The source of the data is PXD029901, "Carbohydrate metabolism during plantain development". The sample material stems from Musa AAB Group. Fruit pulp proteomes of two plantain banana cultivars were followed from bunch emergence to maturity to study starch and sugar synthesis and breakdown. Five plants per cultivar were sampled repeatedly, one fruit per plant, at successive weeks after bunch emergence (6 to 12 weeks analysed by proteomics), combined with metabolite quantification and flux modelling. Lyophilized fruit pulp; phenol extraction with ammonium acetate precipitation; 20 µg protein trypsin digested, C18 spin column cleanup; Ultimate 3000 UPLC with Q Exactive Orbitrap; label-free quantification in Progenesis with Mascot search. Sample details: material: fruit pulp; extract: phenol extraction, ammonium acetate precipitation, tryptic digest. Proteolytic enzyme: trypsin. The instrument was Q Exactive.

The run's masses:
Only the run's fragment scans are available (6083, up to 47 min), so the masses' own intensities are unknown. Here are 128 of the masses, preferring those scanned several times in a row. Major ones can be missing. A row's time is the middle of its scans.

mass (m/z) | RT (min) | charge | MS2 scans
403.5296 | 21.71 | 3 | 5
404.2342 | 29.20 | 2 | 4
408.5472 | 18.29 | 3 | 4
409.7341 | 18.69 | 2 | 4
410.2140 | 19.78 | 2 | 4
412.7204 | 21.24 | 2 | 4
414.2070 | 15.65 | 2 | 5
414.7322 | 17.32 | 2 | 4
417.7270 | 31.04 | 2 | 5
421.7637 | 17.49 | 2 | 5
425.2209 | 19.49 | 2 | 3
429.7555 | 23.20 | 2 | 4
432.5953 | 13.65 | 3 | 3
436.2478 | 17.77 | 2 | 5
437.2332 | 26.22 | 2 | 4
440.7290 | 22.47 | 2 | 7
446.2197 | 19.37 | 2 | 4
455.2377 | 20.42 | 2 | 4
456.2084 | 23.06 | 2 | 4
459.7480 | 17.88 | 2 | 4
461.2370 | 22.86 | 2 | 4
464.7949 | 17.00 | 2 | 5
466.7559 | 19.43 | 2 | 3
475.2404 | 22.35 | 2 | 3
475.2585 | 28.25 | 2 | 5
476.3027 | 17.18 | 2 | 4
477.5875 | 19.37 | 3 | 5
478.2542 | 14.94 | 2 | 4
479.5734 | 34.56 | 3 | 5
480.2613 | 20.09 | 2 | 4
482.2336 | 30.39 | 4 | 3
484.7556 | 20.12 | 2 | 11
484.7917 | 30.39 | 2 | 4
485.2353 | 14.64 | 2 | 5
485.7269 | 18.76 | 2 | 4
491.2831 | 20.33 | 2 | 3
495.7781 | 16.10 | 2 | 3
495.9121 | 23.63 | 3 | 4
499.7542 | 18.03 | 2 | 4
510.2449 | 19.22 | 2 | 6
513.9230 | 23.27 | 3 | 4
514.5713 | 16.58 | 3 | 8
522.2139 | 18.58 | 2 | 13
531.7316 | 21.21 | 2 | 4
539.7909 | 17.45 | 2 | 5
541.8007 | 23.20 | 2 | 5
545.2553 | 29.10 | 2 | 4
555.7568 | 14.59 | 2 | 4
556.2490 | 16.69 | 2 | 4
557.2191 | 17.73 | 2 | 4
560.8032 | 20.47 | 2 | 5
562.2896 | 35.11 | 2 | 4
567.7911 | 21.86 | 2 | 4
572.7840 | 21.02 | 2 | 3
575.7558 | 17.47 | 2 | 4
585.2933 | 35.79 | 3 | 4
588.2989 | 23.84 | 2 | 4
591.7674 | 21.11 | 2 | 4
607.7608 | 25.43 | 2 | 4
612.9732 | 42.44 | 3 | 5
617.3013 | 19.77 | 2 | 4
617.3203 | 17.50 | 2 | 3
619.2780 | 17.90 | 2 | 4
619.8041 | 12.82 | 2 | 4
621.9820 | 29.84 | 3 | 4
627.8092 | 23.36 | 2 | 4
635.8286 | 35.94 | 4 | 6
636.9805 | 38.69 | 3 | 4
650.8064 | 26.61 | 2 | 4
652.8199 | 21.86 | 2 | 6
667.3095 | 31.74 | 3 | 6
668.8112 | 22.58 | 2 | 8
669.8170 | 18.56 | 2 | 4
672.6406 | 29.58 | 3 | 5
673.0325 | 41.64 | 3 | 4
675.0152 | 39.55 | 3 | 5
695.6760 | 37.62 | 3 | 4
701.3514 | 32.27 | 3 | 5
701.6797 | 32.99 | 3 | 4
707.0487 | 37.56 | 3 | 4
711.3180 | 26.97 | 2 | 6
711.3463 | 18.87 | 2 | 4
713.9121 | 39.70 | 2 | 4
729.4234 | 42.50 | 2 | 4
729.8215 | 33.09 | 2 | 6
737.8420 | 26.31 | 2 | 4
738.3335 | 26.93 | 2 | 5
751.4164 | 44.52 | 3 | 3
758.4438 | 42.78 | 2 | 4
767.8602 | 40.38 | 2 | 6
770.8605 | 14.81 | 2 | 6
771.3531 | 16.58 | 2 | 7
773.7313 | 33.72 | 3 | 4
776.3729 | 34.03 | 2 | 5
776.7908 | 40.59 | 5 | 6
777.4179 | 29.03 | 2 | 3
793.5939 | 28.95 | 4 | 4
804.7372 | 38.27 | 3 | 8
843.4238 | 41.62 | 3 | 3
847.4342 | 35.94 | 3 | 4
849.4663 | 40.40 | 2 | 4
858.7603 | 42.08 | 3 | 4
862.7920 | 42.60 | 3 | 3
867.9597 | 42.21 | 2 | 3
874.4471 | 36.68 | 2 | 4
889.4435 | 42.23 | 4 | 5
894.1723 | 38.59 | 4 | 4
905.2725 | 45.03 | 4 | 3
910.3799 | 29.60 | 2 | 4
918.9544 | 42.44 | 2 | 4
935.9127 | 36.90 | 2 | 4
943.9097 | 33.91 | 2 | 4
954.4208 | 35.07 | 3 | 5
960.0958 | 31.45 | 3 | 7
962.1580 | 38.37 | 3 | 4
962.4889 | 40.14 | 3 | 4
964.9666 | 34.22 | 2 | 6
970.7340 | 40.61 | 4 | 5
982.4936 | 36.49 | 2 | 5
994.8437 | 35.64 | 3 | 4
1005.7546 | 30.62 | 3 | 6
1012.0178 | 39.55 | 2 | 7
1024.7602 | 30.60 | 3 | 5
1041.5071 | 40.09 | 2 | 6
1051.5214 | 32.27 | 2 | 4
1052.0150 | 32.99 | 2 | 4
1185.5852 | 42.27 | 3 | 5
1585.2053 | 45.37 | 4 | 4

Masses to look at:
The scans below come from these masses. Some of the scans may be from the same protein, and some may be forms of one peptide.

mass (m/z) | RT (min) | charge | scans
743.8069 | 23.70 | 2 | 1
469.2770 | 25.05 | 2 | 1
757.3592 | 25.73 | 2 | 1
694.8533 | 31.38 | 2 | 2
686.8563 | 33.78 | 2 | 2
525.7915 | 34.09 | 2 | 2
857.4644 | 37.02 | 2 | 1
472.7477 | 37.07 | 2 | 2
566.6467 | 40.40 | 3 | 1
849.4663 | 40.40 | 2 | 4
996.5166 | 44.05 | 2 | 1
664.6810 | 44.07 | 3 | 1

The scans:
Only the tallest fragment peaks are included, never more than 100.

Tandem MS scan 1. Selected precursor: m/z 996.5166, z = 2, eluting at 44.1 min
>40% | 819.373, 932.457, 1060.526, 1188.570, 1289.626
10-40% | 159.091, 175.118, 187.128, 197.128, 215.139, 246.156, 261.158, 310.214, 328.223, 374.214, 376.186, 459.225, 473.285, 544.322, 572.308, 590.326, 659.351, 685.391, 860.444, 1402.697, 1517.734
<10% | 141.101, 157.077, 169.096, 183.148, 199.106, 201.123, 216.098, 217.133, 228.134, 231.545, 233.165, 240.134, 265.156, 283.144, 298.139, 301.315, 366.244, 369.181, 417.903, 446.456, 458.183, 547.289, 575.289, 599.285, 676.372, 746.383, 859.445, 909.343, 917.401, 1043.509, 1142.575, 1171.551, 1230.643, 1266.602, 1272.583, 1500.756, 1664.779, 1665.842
ID: LTIFDITQQIC(cam)DAVQAR (99%)
Interpreted peaks:
| m/z | ion |
|---|---|
| 1289.626 | y11 |
| 819.373 | y7 |
| 932.457 | y8 |
| 1188.570 | y10 |
| 1060.526 | y9 |
| 310.214 | b3-H2O |
| 544.322 | y5 |
| 374.214 | y3 |
| 590.326 | b5 |
| 1517.734 | y13 |
| 215.139 | b2 |
| 175.118 | y1 |
| 376.186 | int. IFD |
| 1402.697 | y12 |
| 572.308 | b5-H2O |
| 246.156 | y2 |
| 659.351 | y6 |
| 328.223 | b3 |
| 197.128 | b2-H2O |
| 685.391 | b6-H2O |
| 473.285 | y4 |
| 261.158 | int. IF |
| 1664.779 | y14 |
| 1171.551 | y10-NH3 |
| 1272.583 | y11-NH3 |
| 233.165 | int. IF-CO |
| 1043.509 | y9-NH3 |
| 228.134 | int. VQ |

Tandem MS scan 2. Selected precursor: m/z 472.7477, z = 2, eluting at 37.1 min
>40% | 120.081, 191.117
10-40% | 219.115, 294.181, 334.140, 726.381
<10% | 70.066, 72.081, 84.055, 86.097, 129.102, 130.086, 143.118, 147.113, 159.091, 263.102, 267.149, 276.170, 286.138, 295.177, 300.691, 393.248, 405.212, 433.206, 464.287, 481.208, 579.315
ID: AFFDAVFK (99%)
Interpreted peaks:
| m/z | ion |
|---|---|
| 120.081 | immonium F |
| 191.117 | a2 |
| 294.181 | y2 |
| 726.381 | y6 |
| 334.140 | int. FDA |
| 219.115 | b2 |
| 129.102 | y1-H2O |
| 147.113 | y1 |
| 263.102 | int. FD |
| 464.287 | y4 |
| 579.315 | y5 |
| 433.206 | int. FDAV |
| 286.138 | int. DAV |
| 72.081 | immonium V |
| 393.248 | y3 |
| 130.086 | y1-NH3 |
| 276.170 | y2-H2O |
| 481.208 | b4 |

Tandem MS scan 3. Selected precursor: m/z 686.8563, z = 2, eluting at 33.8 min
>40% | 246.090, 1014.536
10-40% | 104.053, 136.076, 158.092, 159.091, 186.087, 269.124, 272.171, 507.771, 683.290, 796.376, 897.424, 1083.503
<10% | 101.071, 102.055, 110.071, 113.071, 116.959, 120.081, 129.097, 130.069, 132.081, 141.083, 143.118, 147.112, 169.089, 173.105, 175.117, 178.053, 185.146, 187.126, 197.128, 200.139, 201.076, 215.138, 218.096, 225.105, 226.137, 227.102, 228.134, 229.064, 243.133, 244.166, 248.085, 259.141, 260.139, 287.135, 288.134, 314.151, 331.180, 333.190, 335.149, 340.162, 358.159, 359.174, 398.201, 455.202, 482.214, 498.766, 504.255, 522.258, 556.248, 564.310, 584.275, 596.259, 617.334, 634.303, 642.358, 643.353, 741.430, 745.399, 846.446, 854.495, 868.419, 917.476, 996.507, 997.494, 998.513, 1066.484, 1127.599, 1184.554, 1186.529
ID: MNIPATQLGNWK (99%)
Interpreted peaks:
| m/z | ion |
|---|---|
| 246.090 | b2 |
| 1014.536 | y9 |
| 104.053 | immonium M |
| 507.771 | y9(2+) |
| 159.091 | immonium W |
| 359.174 | b3 |
| 229.064 | b2-NH3 |
| 504.255 | y4 |
| 218.096 | a2 |
| 846.446 | y7 |
| 917.476 | y8 |
| 228.134 | int. NI |
| 617.334 | y5 |
| 200.139 | int. NI-CO |
| 147.112 | y1 |
| 564.310 | y10(2+) |
| 398.201 | int. PATQ |
| 498.766 | y9-H2O(2+) |
| 101.071 | immonium Q |
| 331.180 | a3 |
| 745.399 | y6 |
| 333.190 | y2 |

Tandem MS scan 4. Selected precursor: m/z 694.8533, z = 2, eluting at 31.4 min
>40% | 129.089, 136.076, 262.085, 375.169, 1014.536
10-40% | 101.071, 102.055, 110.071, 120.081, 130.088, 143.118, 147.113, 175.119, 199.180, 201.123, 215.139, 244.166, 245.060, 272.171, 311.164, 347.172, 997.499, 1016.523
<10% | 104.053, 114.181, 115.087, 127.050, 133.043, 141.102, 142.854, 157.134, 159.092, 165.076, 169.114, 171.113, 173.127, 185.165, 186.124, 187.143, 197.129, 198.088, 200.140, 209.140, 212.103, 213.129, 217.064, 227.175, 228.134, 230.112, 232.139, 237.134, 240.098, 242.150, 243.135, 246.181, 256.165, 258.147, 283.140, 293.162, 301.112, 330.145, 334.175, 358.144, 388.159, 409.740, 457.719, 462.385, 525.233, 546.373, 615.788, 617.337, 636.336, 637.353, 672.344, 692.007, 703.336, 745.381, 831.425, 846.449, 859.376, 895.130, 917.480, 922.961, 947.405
Compared with scan 3, the neutral mass is about 15.99 Da heavier. Shared peaks include that scan's y1, y5, y7, y8 and y9. Moved by the same mass: that scan's b2 to 262.085, b3 to 375.169.
ID: M(ox)NIPATQLGNWK (99%)
Interpreted peaks:
| m/z | ion |
|---|---|
| 1014.536 | y9 |
| 262.085 | b2 |
| 375.169 | b3 |
| 101.071 | immonium Q |
| 147.113 | y1 |
| 130.088 | y1-NH3 |
| 347.172 | a3 |
| 245.060 | b2-NH3 |
| 159.092 | immonium W |
| 917.480 | y8 |
| 846.449 | y7 |
| 617.337 | y5 |
| 198.088 | b2-CH4SO |
| 104.053 | immonium M |
| 358.144 | b3-NH3 |

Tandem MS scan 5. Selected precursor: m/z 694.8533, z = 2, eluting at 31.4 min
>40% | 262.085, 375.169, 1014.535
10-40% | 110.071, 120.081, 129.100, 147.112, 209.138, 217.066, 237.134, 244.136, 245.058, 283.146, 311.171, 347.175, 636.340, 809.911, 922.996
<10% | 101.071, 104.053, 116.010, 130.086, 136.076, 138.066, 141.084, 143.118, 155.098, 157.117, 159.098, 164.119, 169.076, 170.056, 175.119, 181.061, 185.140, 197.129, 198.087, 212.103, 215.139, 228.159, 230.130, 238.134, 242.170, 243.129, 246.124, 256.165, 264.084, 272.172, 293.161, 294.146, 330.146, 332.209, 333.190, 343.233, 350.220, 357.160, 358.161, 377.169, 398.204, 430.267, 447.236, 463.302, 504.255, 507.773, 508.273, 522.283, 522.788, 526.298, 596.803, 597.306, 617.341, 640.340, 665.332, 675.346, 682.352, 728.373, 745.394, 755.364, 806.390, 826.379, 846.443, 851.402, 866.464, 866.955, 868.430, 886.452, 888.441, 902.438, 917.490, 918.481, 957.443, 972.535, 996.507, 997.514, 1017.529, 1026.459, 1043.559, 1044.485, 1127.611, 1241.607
Same precursor as scan 4 and at about the same time. Recurring here: scan 4's b2, b3, y1, y5, y7, y8 and y9.
ID: M(ox)NIPATQLGNWK (99%)
Interpreted peaks:
| m/z | ion |
|---|---|
| 1014.535 | y9 |
| 262.085 | b2 |
| 375.169 | b3 |
| 311.171 | b3-CH4SO |
| 347.175 | a3 |
| 147.112 | y1 |
| 245.058 | b2-NH3 |
| 504.255 | y4 |
| 198.087 | b2-CH4SO |
| 130.086 | y1-NH3 |
| 846.443 | y7 |
| 101.071 | immonium Q |
| 617.341 | y5 |
| 997.514 | y9-NH3 |
| 917.490 | y8 |
| 508.273 | y9(2+) isotope |
| 507.773 | y9(2+) |
| 357.160 | b3-H2O |
| 996.507 | y9-H2O |
| 868.430 | b8-NH3 |
| 398.204 | int. PATQ |
| 104.053 | immonium M |
| 1127.611 | y10 |
| 745.394 | y6 |
| 333.190 | y2 |
| 447.236 | y3 |
| 728.373 | y6-NH3 |

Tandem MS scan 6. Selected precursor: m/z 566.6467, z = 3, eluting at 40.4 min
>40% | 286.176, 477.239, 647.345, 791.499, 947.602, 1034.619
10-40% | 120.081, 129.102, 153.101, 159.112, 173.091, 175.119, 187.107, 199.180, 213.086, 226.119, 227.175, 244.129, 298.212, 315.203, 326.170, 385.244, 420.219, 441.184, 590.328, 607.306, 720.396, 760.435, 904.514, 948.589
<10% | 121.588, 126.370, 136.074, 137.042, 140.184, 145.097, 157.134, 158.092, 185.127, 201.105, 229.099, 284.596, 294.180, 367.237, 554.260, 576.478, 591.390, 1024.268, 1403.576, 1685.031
ID: TAIVPMPDILGLGSSAR (99%)
Interpreted peaks:
| m/z | ion |
|---|---|
| 647.345 | y7 |
| 477.239 | y5 |
| 286.176 | b3 |
| 760.435 | y8 |
| 173.091 | b2 |
| 385.244 | b4 |
| 326.170 | int. PDI |
| 175.119 | y1 |
| 590.328 | y6 |
| 420.219 | y4 |
| 367.237 | b4-H2O |
| 554.260 | int. PMPDI |
| 145.097 | a2 |
| 158.092 | y1-NH3 |

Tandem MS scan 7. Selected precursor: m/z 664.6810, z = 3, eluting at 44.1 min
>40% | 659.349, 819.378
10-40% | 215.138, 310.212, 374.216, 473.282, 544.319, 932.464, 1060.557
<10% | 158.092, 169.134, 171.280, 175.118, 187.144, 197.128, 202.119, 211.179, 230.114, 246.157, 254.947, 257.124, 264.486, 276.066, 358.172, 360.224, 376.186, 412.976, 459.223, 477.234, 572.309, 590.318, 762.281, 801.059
The same neutral mass as scan 1, at another charge and at about the same time. Shared peaks include that scan's y1, y2, y3, y4, y5, y6, y7 and y8.
ID: LTIFDITQQIC(cam)DAVQAR (99%)
Interpreted peaks:
| m/z | ion |
|---|---|
| 819.378 | y7 |
| 659.349 | y6 |
| 544.319 | y5 |
| 932.464 | y8 |
| 310.212 | b3-H2O |
| 374.216 | y3 |
| 215.138 | b2 |
| 473.282 | y4 |
| 1060.557 | b9 |
| 376.186 | int. IFD |
| 230.114 | int. TQ |
| 246.157 | y2 |
| 477.234 | int. TIFD |
| 572.309 | b5-H2O |
| 197.128 | b2-H2O |
| 590.318 | b5 |
| 276.066 | int. C(cam)D |
| 175.118 | y1 |
| 187.144 | a2 |
| 257.124 | int. QQ |
| 358.172 | int. TQQ |
| 202.119 | int. TQ-CO |
| 158.092 | y1-NH3 |

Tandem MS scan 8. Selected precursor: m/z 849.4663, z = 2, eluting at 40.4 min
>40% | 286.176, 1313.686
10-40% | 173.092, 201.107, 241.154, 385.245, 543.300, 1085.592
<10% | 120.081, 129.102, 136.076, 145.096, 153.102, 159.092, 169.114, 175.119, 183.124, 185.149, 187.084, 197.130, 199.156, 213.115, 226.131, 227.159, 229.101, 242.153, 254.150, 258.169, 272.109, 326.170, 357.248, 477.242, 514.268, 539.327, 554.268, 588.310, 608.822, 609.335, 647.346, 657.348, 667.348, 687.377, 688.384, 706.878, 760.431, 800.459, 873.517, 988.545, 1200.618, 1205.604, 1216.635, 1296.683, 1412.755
The same neutral mass as scan 6, in a different charge state and at about the same time. The peaks in common include that scan's b2, b3, b4, y1, y5, y7 and y8.
ID: TAIVPMPDILGLGSSAR (99%)
Interpreted peaks:
| m/z | ion |
|---|---|
| 1313.686 | y13 |
| 286.176 | b3 |
| 1085.592 | y11 |
| 173.092 | b2 |
| 543.300 | y11(2+) |
| 201.107 | int. PM-CO |
| 385.245 | b4 |
| 229.101 | int. PM |
| 647.346 | y7 |
| 657.348 | y13(2+) |
| 873.517 | y9 |
| 357.248 | a4 |
| 706.878 | y14(2+) |
| 760.431 | y8 |
| 477.242 | y5 |
| 1412.755 | y14 |
| 145.096 | a2 |
| 1216.635 | y12 |
| 175.119 | y1 |
| 326.170 | int. PDI |
| 197.130 | int. VP |
| 667.348 | int. PMPDIL |
| 608.822 | y12(2+) |
| 988.545 | y10 |

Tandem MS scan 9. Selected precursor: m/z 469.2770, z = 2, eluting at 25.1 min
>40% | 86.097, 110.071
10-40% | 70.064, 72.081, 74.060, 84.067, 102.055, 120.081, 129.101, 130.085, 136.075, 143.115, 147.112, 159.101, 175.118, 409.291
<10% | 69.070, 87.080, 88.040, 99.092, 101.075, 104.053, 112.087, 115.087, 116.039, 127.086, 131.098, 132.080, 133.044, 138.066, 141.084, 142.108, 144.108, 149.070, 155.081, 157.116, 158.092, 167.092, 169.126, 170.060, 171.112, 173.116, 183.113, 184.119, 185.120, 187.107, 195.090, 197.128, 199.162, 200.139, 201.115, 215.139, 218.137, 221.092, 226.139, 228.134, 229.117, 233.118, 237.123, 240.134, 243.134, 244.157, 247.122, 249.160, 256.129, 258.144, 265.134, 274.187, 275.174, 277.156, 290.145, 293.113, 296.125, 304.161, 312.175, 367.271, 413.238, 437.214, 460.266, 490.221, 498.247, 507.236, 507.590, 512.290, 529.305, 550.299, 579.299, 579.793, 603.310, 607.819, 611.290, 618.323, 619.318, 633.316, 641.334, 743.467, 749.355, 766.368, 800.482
ID: HGIELIGAK (99%)
Interpreted peaks:
| m/z | ion |
|---|---|
| 86.097 | immonium L/I |
| 110.071 | immonium H |
| 129.101 | y1-H2O |
| 147.112 | y1 |
| 130.085 | y1-NH3 |
| 102.055 | immonium E |
| 195.090 | b2 |
| 275.174 | y3 |
| 800.482 | y8 |
| 550.299 | b5 |
| 200.139 | y2-H2O |
| 167.092 | a2 |
| 743.467 | y7 |
| 460.266 | precursor-H2O(2+) |
| 258.144 | y3-NH3 |
| 413.238 | int. GIEL |
| 437.214 | b4 |

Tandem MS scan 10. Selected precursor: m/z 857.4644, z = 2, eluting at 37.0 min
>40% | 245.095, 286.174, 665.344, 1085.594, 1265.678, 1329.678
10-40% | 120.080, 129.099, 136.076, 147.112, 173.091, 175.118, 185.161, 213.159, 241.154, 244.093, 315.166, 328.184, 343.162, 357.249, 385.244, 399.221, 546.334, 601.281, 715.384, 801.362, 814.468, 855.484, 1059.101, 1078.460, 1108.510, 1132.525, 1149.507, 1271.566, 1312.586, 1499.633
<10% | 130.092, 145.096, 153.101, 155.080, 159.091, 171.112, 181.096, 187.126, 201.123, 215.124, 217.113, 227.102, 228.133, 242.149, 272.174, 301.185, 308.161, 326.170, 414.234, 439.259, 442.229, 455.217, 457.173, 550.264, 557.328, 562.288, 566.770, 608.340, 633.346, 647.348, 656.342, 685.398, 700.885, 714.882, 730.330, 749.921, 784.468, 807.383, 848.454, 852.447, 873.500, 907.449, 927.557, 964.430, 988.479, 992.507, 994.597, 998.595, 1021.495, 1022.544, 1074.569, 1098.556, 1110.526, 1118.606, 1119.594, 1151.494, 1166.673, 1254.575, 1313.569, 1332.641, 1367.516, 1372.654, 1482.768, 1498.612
Compared with scan 6, the neutral mass is about 16.00 Da heavier. Recurring here: scan 6's b2, b3, b4, y1 and y7.
ID: TAIVPM(ox)PDILGLGSSAR (90%)
Interpreted peaks:
| m/z | ion |
|---|---|
| 286.174 | b3 |
| 1329.678 | y13 |
| 1085.594 | y11 |
| 665.344 | y13(2+) |
| 1265.678 | y13-CH4SO |
| 173.091 | b2 |
| 175.118 | y1 |
| 315.166 | int. GLGS |
| 357.249 | a4 |
| 385.244 | b4 |
| 714.882 | y14(2+) |
| 326.170 | int. PDI |
| 873.500 | y9 |
| 633.346 | y13-CH4SO(2+) |
| 228.133 | int. GLG |
| 656.342 | y13-H2O(2+) |
| 647.348 | y7 |
| 155.080 | b2-H2O |
| 457.173 | int. PM(ox)PD |
| 848.454 | precursor-H2O(2+) |
| 145.096 | a2 |
Further peaks fit a co-eluting peptide: IVDAYANYAEFC(cam)FK, 2+, precursor 855.90. Ions: y1 147.112, b2 213.159, b3 328.184, b4 399.221, b5 562.288, y4 601.281, y6 801.362, y8 1078.460, y9 1149.507

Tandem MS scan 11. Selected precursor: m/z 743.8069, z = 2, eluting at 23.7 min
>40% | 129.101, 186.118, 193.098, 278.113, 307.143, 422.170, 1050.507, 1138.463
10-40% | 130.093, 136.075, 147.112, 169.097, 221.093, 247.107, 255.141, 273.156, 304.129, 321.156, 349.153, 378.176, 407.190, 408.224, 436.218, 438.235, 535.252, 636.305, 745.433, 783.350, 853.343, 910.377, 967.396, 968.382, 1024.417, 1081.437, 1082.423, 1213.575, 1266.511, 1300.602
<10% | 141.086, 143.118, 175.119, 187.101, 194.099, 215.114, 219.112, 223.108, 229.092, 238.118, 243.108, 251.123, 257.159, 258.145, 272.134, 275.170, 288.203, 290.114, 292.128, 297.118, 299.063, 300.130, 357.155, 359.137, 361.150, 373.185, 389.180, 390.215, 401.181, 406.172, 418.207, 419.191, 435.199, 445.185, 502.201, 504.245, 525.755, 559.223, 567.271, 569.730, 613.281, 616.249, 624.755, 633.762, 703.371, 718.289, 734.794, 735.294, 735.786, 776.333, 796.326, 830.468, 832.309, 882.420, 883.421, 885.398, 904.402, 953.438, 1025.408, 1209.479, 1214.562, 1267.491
ID: GYGAGGGGGGC(cam)TIDC(cam)K (99%)
Interpreted peaks:
| m/z | ion |
|---|---|
| 129.101 | y1-H2O |
| 278.113 | b3 |
| 307.143 | y2 |
| 193.098 | a2 |
| 1138.463 | y12 |
| 422.170 | y3 |
| 136.075 | immonium Y |
| 221.093 | b2 |
| 147.112 | y1 |
| 1081.437 | y11 |
| 1024.417 | y10 |
| 321.156 | a4 |
| 967.396 | y9 |
| 910.377 | y8 |
| 378.176 | a5 |
| 349.153 | b4 |
| 1266.511 | y14 |
| 636.305 | y5 |
| 853.343 | y7 |
| 535.252 | y4 |
| 796.326 | y6 |
| 243.108 | int. GAGG |
| 502.201 | b7-H2O |
| 569.730 | y12(2+) |
| 445.185 | b6-H2O |
| 735.294 | precursor-NH3(2+) |
| 1209.479 | y13 |
| 624.755 | y14-H2O(2+) |
| 633.762 | y14(2+) |
| 734.794 | precursor-H2O(2+) |
| 229.092 | int. GGGG |
| 406.172 | b5 |
| 290.114 | y2-NH3 |
| 559.223 | b8-H2O |
| 292.128 | int. YGA |
| 194.099 | a2 isotope |
| 616.249 | b9-H2O |
Further peaks fit a co-eluting peptide: GKSYPAVSEEYQK, 2+, precursor 743.36. Ions: b3 273.156, y2 275.170, b4 436.218, y3 438.235, b7 703.371, y6 783.350, y7 882.420, y9 1050.507, y10 1213.575, y11 1300.602

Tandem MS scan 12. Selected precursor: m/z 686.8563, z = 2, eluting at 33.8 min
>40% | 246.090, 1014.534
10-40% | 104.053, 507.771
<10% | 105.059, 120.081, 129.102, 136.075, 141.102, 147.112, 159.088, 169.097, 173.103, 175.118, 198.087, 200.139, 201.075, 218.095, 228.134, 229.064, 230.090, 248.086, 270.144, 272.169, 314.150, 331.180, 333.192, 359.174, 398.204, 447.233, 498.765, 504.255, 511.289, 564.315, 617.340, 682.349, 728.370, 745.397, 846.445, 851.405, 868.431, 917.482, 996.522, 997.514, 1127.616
Same precursor as scan 3 and at about the same time. Shared peaks include that scan's y4, y5, y6, y7, y8, y9, y9(2+) and y10(2+).
ID: MNIPATQLGNWK (99%)
Interpreted peaks:
| m/z | ion |
|---|---|
| 246.090 | b2 |
| 1014.534 | y9 |
| 104.053 | immonium M |
| 507.771 | y9(2+) |
| 229.064 | b2-NH3 |
| 359.174 | b3 |
| 504.255 | y4 |
| 846.445 | y7 |
| 917.482 | y8 |
| 617.340 | y5 |
| 997.514 | y9-NH3 |
| 218.095 | a2 |
| 169.097 | int. PA |
| 498.765 | y9-H2O(2+) |
| 200.139 | int. NI-CO |
| 141.102 | int. PA-CO |
| 564.315 | y10(2+) |
| 398.204 | int. PATQ |
| 1127.616 | y10 |
| 331.180 | a3 |
| 147.112 | y1 |
| 745.397 | y6 |
| 447.233 | y3 |
| 270.144 | int. PAT |
| 511.289 | int. PATQL |
| 129.102 | y1-H2O |
| 333.192 | y2 |
| 728.370 | y6-NH3 |
| 228.134 | int. NI |
| 996.522 | y9-H2O |

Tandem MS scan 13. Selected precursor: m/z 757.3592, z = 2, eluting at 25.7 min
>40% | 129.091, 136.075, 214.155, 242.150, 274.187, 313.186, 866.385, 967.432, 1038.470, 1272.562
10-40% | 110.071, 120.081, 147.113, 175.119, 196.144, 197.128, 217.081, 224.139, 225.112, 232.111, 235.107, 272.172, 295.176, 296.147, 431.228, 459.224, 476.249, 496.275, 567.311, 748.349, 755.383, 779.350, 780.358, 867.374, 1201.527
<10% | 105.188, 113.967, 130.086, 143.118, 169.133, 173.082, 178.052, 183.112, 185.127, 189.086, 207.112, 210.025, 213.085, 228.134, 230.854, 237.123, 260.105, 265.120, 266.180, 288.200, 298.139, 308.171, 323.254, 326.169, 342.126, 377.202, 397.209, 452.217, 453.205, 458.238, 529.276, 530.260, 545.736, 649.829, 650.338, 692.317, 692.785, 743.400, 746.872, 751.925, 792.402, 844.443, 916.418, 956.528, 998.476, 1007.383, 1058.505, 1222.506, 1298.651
ID: QIAYATSSSESDVR (99%)
Interpreted peaks:
| m/z | ion |
|---|---|
| 214.155 | a2 |
| 136.075 | immonium Y |
| 274.187 | y2 |
| 967.432 | y9 |
| 1038.470 | b10 |
| 1272.562 | y12 |
| 242.150 | b2 |
| 866.385 | y8 |
| 313.186 | b3 |
| 175.119 | y1 |
| 1201.527 | y11 |
| 459.224 | b4-NH3 |
| 748.349 | precursor-H2O(2+) |
| 295.176 | b3-H2O |
| 217.081 | int. SE |
| 780.358 | y7 isotope |
| 779.350 | y7 |
| 235.107 | int. AY |
| 476.249 | b4 |
| 224.139 | b2-H2O |
| 530.260 | b5-NH3 |
| 207.112 | int. AY-CO |
| 692.317 | y6 |
| 458.238 | b4-H2O |
| 189.086 | int. TS |
| 185.127 | int. IA |
| 529.276 | b5-H2O |

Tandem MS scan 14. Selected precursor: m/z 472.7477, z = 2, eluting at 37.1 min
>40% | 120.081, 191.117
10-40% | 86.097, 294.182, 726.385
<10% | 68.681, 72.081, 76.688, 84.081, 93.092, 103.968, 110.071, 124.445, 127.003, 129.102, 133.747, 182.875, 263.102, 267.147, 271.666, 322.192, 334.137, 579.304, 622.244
Same precursor as scan 2 and at about the same time. The peaks in common include scan 2's y2, y5 and y6.
ID: AFFDAVFK (90%)
Interpreted peaks:
| m/z | ion |
|---|---|
| 120.081 | immonium F |
| 191.117 | a2 |
| 294.182 | y2 |
| 726.385 | y6 |
| 129.102 | y1-H2O |
| 334.137 | int. FDA |
| 72.081 | immonium V |
| 84.081 | immonium K-NH3 |
| 579.304 | y5 |
| 263.102 | int. FD |

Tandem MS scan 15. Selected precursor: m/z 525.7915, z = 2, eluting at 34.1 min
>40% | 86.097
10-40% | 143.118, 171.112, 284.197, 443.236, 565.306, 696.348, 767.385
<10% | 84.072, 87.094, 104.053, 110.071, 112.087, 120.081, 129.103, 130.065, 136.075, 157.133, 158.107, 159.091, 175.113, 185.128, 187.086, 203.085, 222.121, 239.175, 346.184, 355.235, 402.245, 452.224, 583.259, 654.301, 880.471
ID: GLIAMYNRL (99%)
Interpreted peaks:
| m/z | ion |
|---|---|
| 86.097 | immonium L/I |
| 767.385 | y6 |
| 143.118 | a2 |
| 696.348 | y5 |
| 565.306 | y4 |
| 284.197 | b3 |
| 171.112 | b2 |
| 185.128 | int. IA |
| 157.133 | int. IA-CO |
| 136.075 | immonium Y |
| 880.471 | y7 |
| 402.245 | y3 |
| 104.053 | immonium M |
| 355.235 | b4 |
| 112.087 | immonium R-NH3 |
| 203.085 | int. AM |

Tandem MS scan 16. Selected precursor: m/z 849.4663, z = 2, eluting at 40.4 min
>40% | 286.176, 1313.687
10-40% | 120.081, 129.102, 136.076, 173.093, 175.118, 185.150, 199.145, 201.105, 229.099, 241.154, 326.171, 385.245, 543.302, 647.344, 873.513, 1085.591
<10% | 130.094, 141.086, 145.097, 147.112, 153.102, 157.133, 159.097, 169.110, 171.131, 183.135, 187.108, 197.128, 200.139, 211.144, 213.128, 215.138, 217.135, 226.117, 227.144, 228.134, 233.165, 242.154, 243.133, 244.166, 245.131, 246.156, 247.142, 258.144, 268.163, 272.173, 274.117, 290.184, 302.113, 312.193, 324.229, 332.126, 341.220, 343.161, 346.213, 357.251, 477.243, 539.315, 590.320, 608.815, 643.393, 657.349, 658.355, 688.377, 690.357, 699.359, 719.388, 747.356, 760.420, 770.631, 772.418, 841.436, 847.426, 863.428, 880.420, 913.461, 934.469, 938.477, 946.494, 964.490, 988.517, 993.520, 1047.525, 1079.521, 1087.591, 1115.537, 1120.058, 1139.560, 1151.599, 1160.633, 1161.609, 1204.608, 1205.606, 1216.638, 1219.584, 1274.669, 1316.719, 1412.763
The same precursor as scan 8 and at about the same time. The peaks in common include scan 8's y9, y11, y11(2+), y12, y12(2+), y13, y13(2+) and y14.
ID: TAIVPMPDILGLGSSAR (99%)
Interpreted peaks:
| m/z | ion |
|---|---|
| 1313.687 | y13 |
| 286.176 | b3 |
| 1085.591 | y11 |
| 173.093 | b2 |
| 201.105 | int. PM-CO |
| 385.245 | b4 |
| 543.302 | y11(2+) |
| 229.099 | int. PM |
| 647.344 | y7 |
| 326.171 | int. PDI |
| 873.513 | y9 |
| 175.118 | y1 |
| 228.134 | int. GLG |
| 760.420 | y8 |
| 1412.763 | y14 |
| 1216.638 | y12 |
| 145.097 | a2 |
| 357.251 | a4 |
| 197.128 | int. VP |
| 246.156 | y2 |
| 477.243 | y5 |
| 657.349 | y13(2+) |
| 258.144 | int. LGS |
| 341.220 | int. LGLG |
| 268.163 | b3-H2O |
| 590.320 | y6 |
| 608.815 | y12(2+) |

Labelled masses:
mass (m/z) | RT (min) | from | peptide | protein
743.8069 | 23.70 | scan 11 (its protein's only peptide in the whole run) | GYGAGGGGGGC(cam)TIDC(cam)K | (wild Malaysian banana) hypothetical protein (A0A804IYP4) (rests on one peptide)
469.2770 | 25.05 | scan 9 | HGIELIGAK | Carbamoyl phosphate synthase arginine-specific large chain, chloroplastic (A0A804IGT1)
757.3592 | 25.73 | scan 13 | QIAYATSSSESDVR | Carbamoyl phosphate synthase arginine-specific large chain, chloroplastic (A0A804IGT1)
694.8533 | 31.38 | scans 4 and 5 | M(ox)NIPATQLGNWK | 4-alpha-glucanotransferase (A0A804I688)
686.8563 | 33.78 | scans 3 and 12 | MNIPATQLGNWK | 4-alpha-glucanotransferase (A0A804I688)
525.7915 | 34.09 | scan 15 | GLIAMYNRL | 4-alpha-glucanotransferase (A0A804I688)
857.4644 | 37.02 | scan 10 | TAIVPM(ox)PDILGLGSSAR | 4-alpha-glucanotransferase (A0A804I688)
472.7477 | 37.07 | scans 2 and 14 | AFFDAVFK | 4-alpha-glucanotransferase (A0A804I688)
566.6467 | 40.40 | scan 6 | TAIVPMPDILGLGSSAR | 4-alpha-glucanotransferase (A0A804I688)
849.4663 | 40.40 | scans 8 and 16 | TAIVPMPDILGLGSSAR | 4-alpha-glucanotransferase (A0A804I688)
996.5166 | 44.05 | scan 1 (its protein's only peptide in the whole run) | LTIFDITQQIC(cam)DAVQAR | PFP-ALPHA (rests on one peptide)
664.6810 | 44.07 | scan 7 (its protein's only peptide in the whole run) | LTIFDITQQIC(cam)DAVQAR | PFP-ALPHA (rests on one peptide)

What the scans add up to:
- Scans 2, 3, 4, 5, 6, 8, 10, 12, 14, 15 and 16: 4 peptides of 4-alpha-glucanotransferase (GSMUA_78630.1, A0A804I688, Musa acuminata). These scans cover residues 414-421, 530-558 and 579-587 of its 587 residues.
- Scans 9 and 13: 2 peptides of Carbamoyl phosphate synthase arginine-specific large chain, chloroplastic (GSMUA_191480.1, A0A804IGT1, Musa acuminata). These scans cover residues 190-198 and 580-593 of its 1181 residues.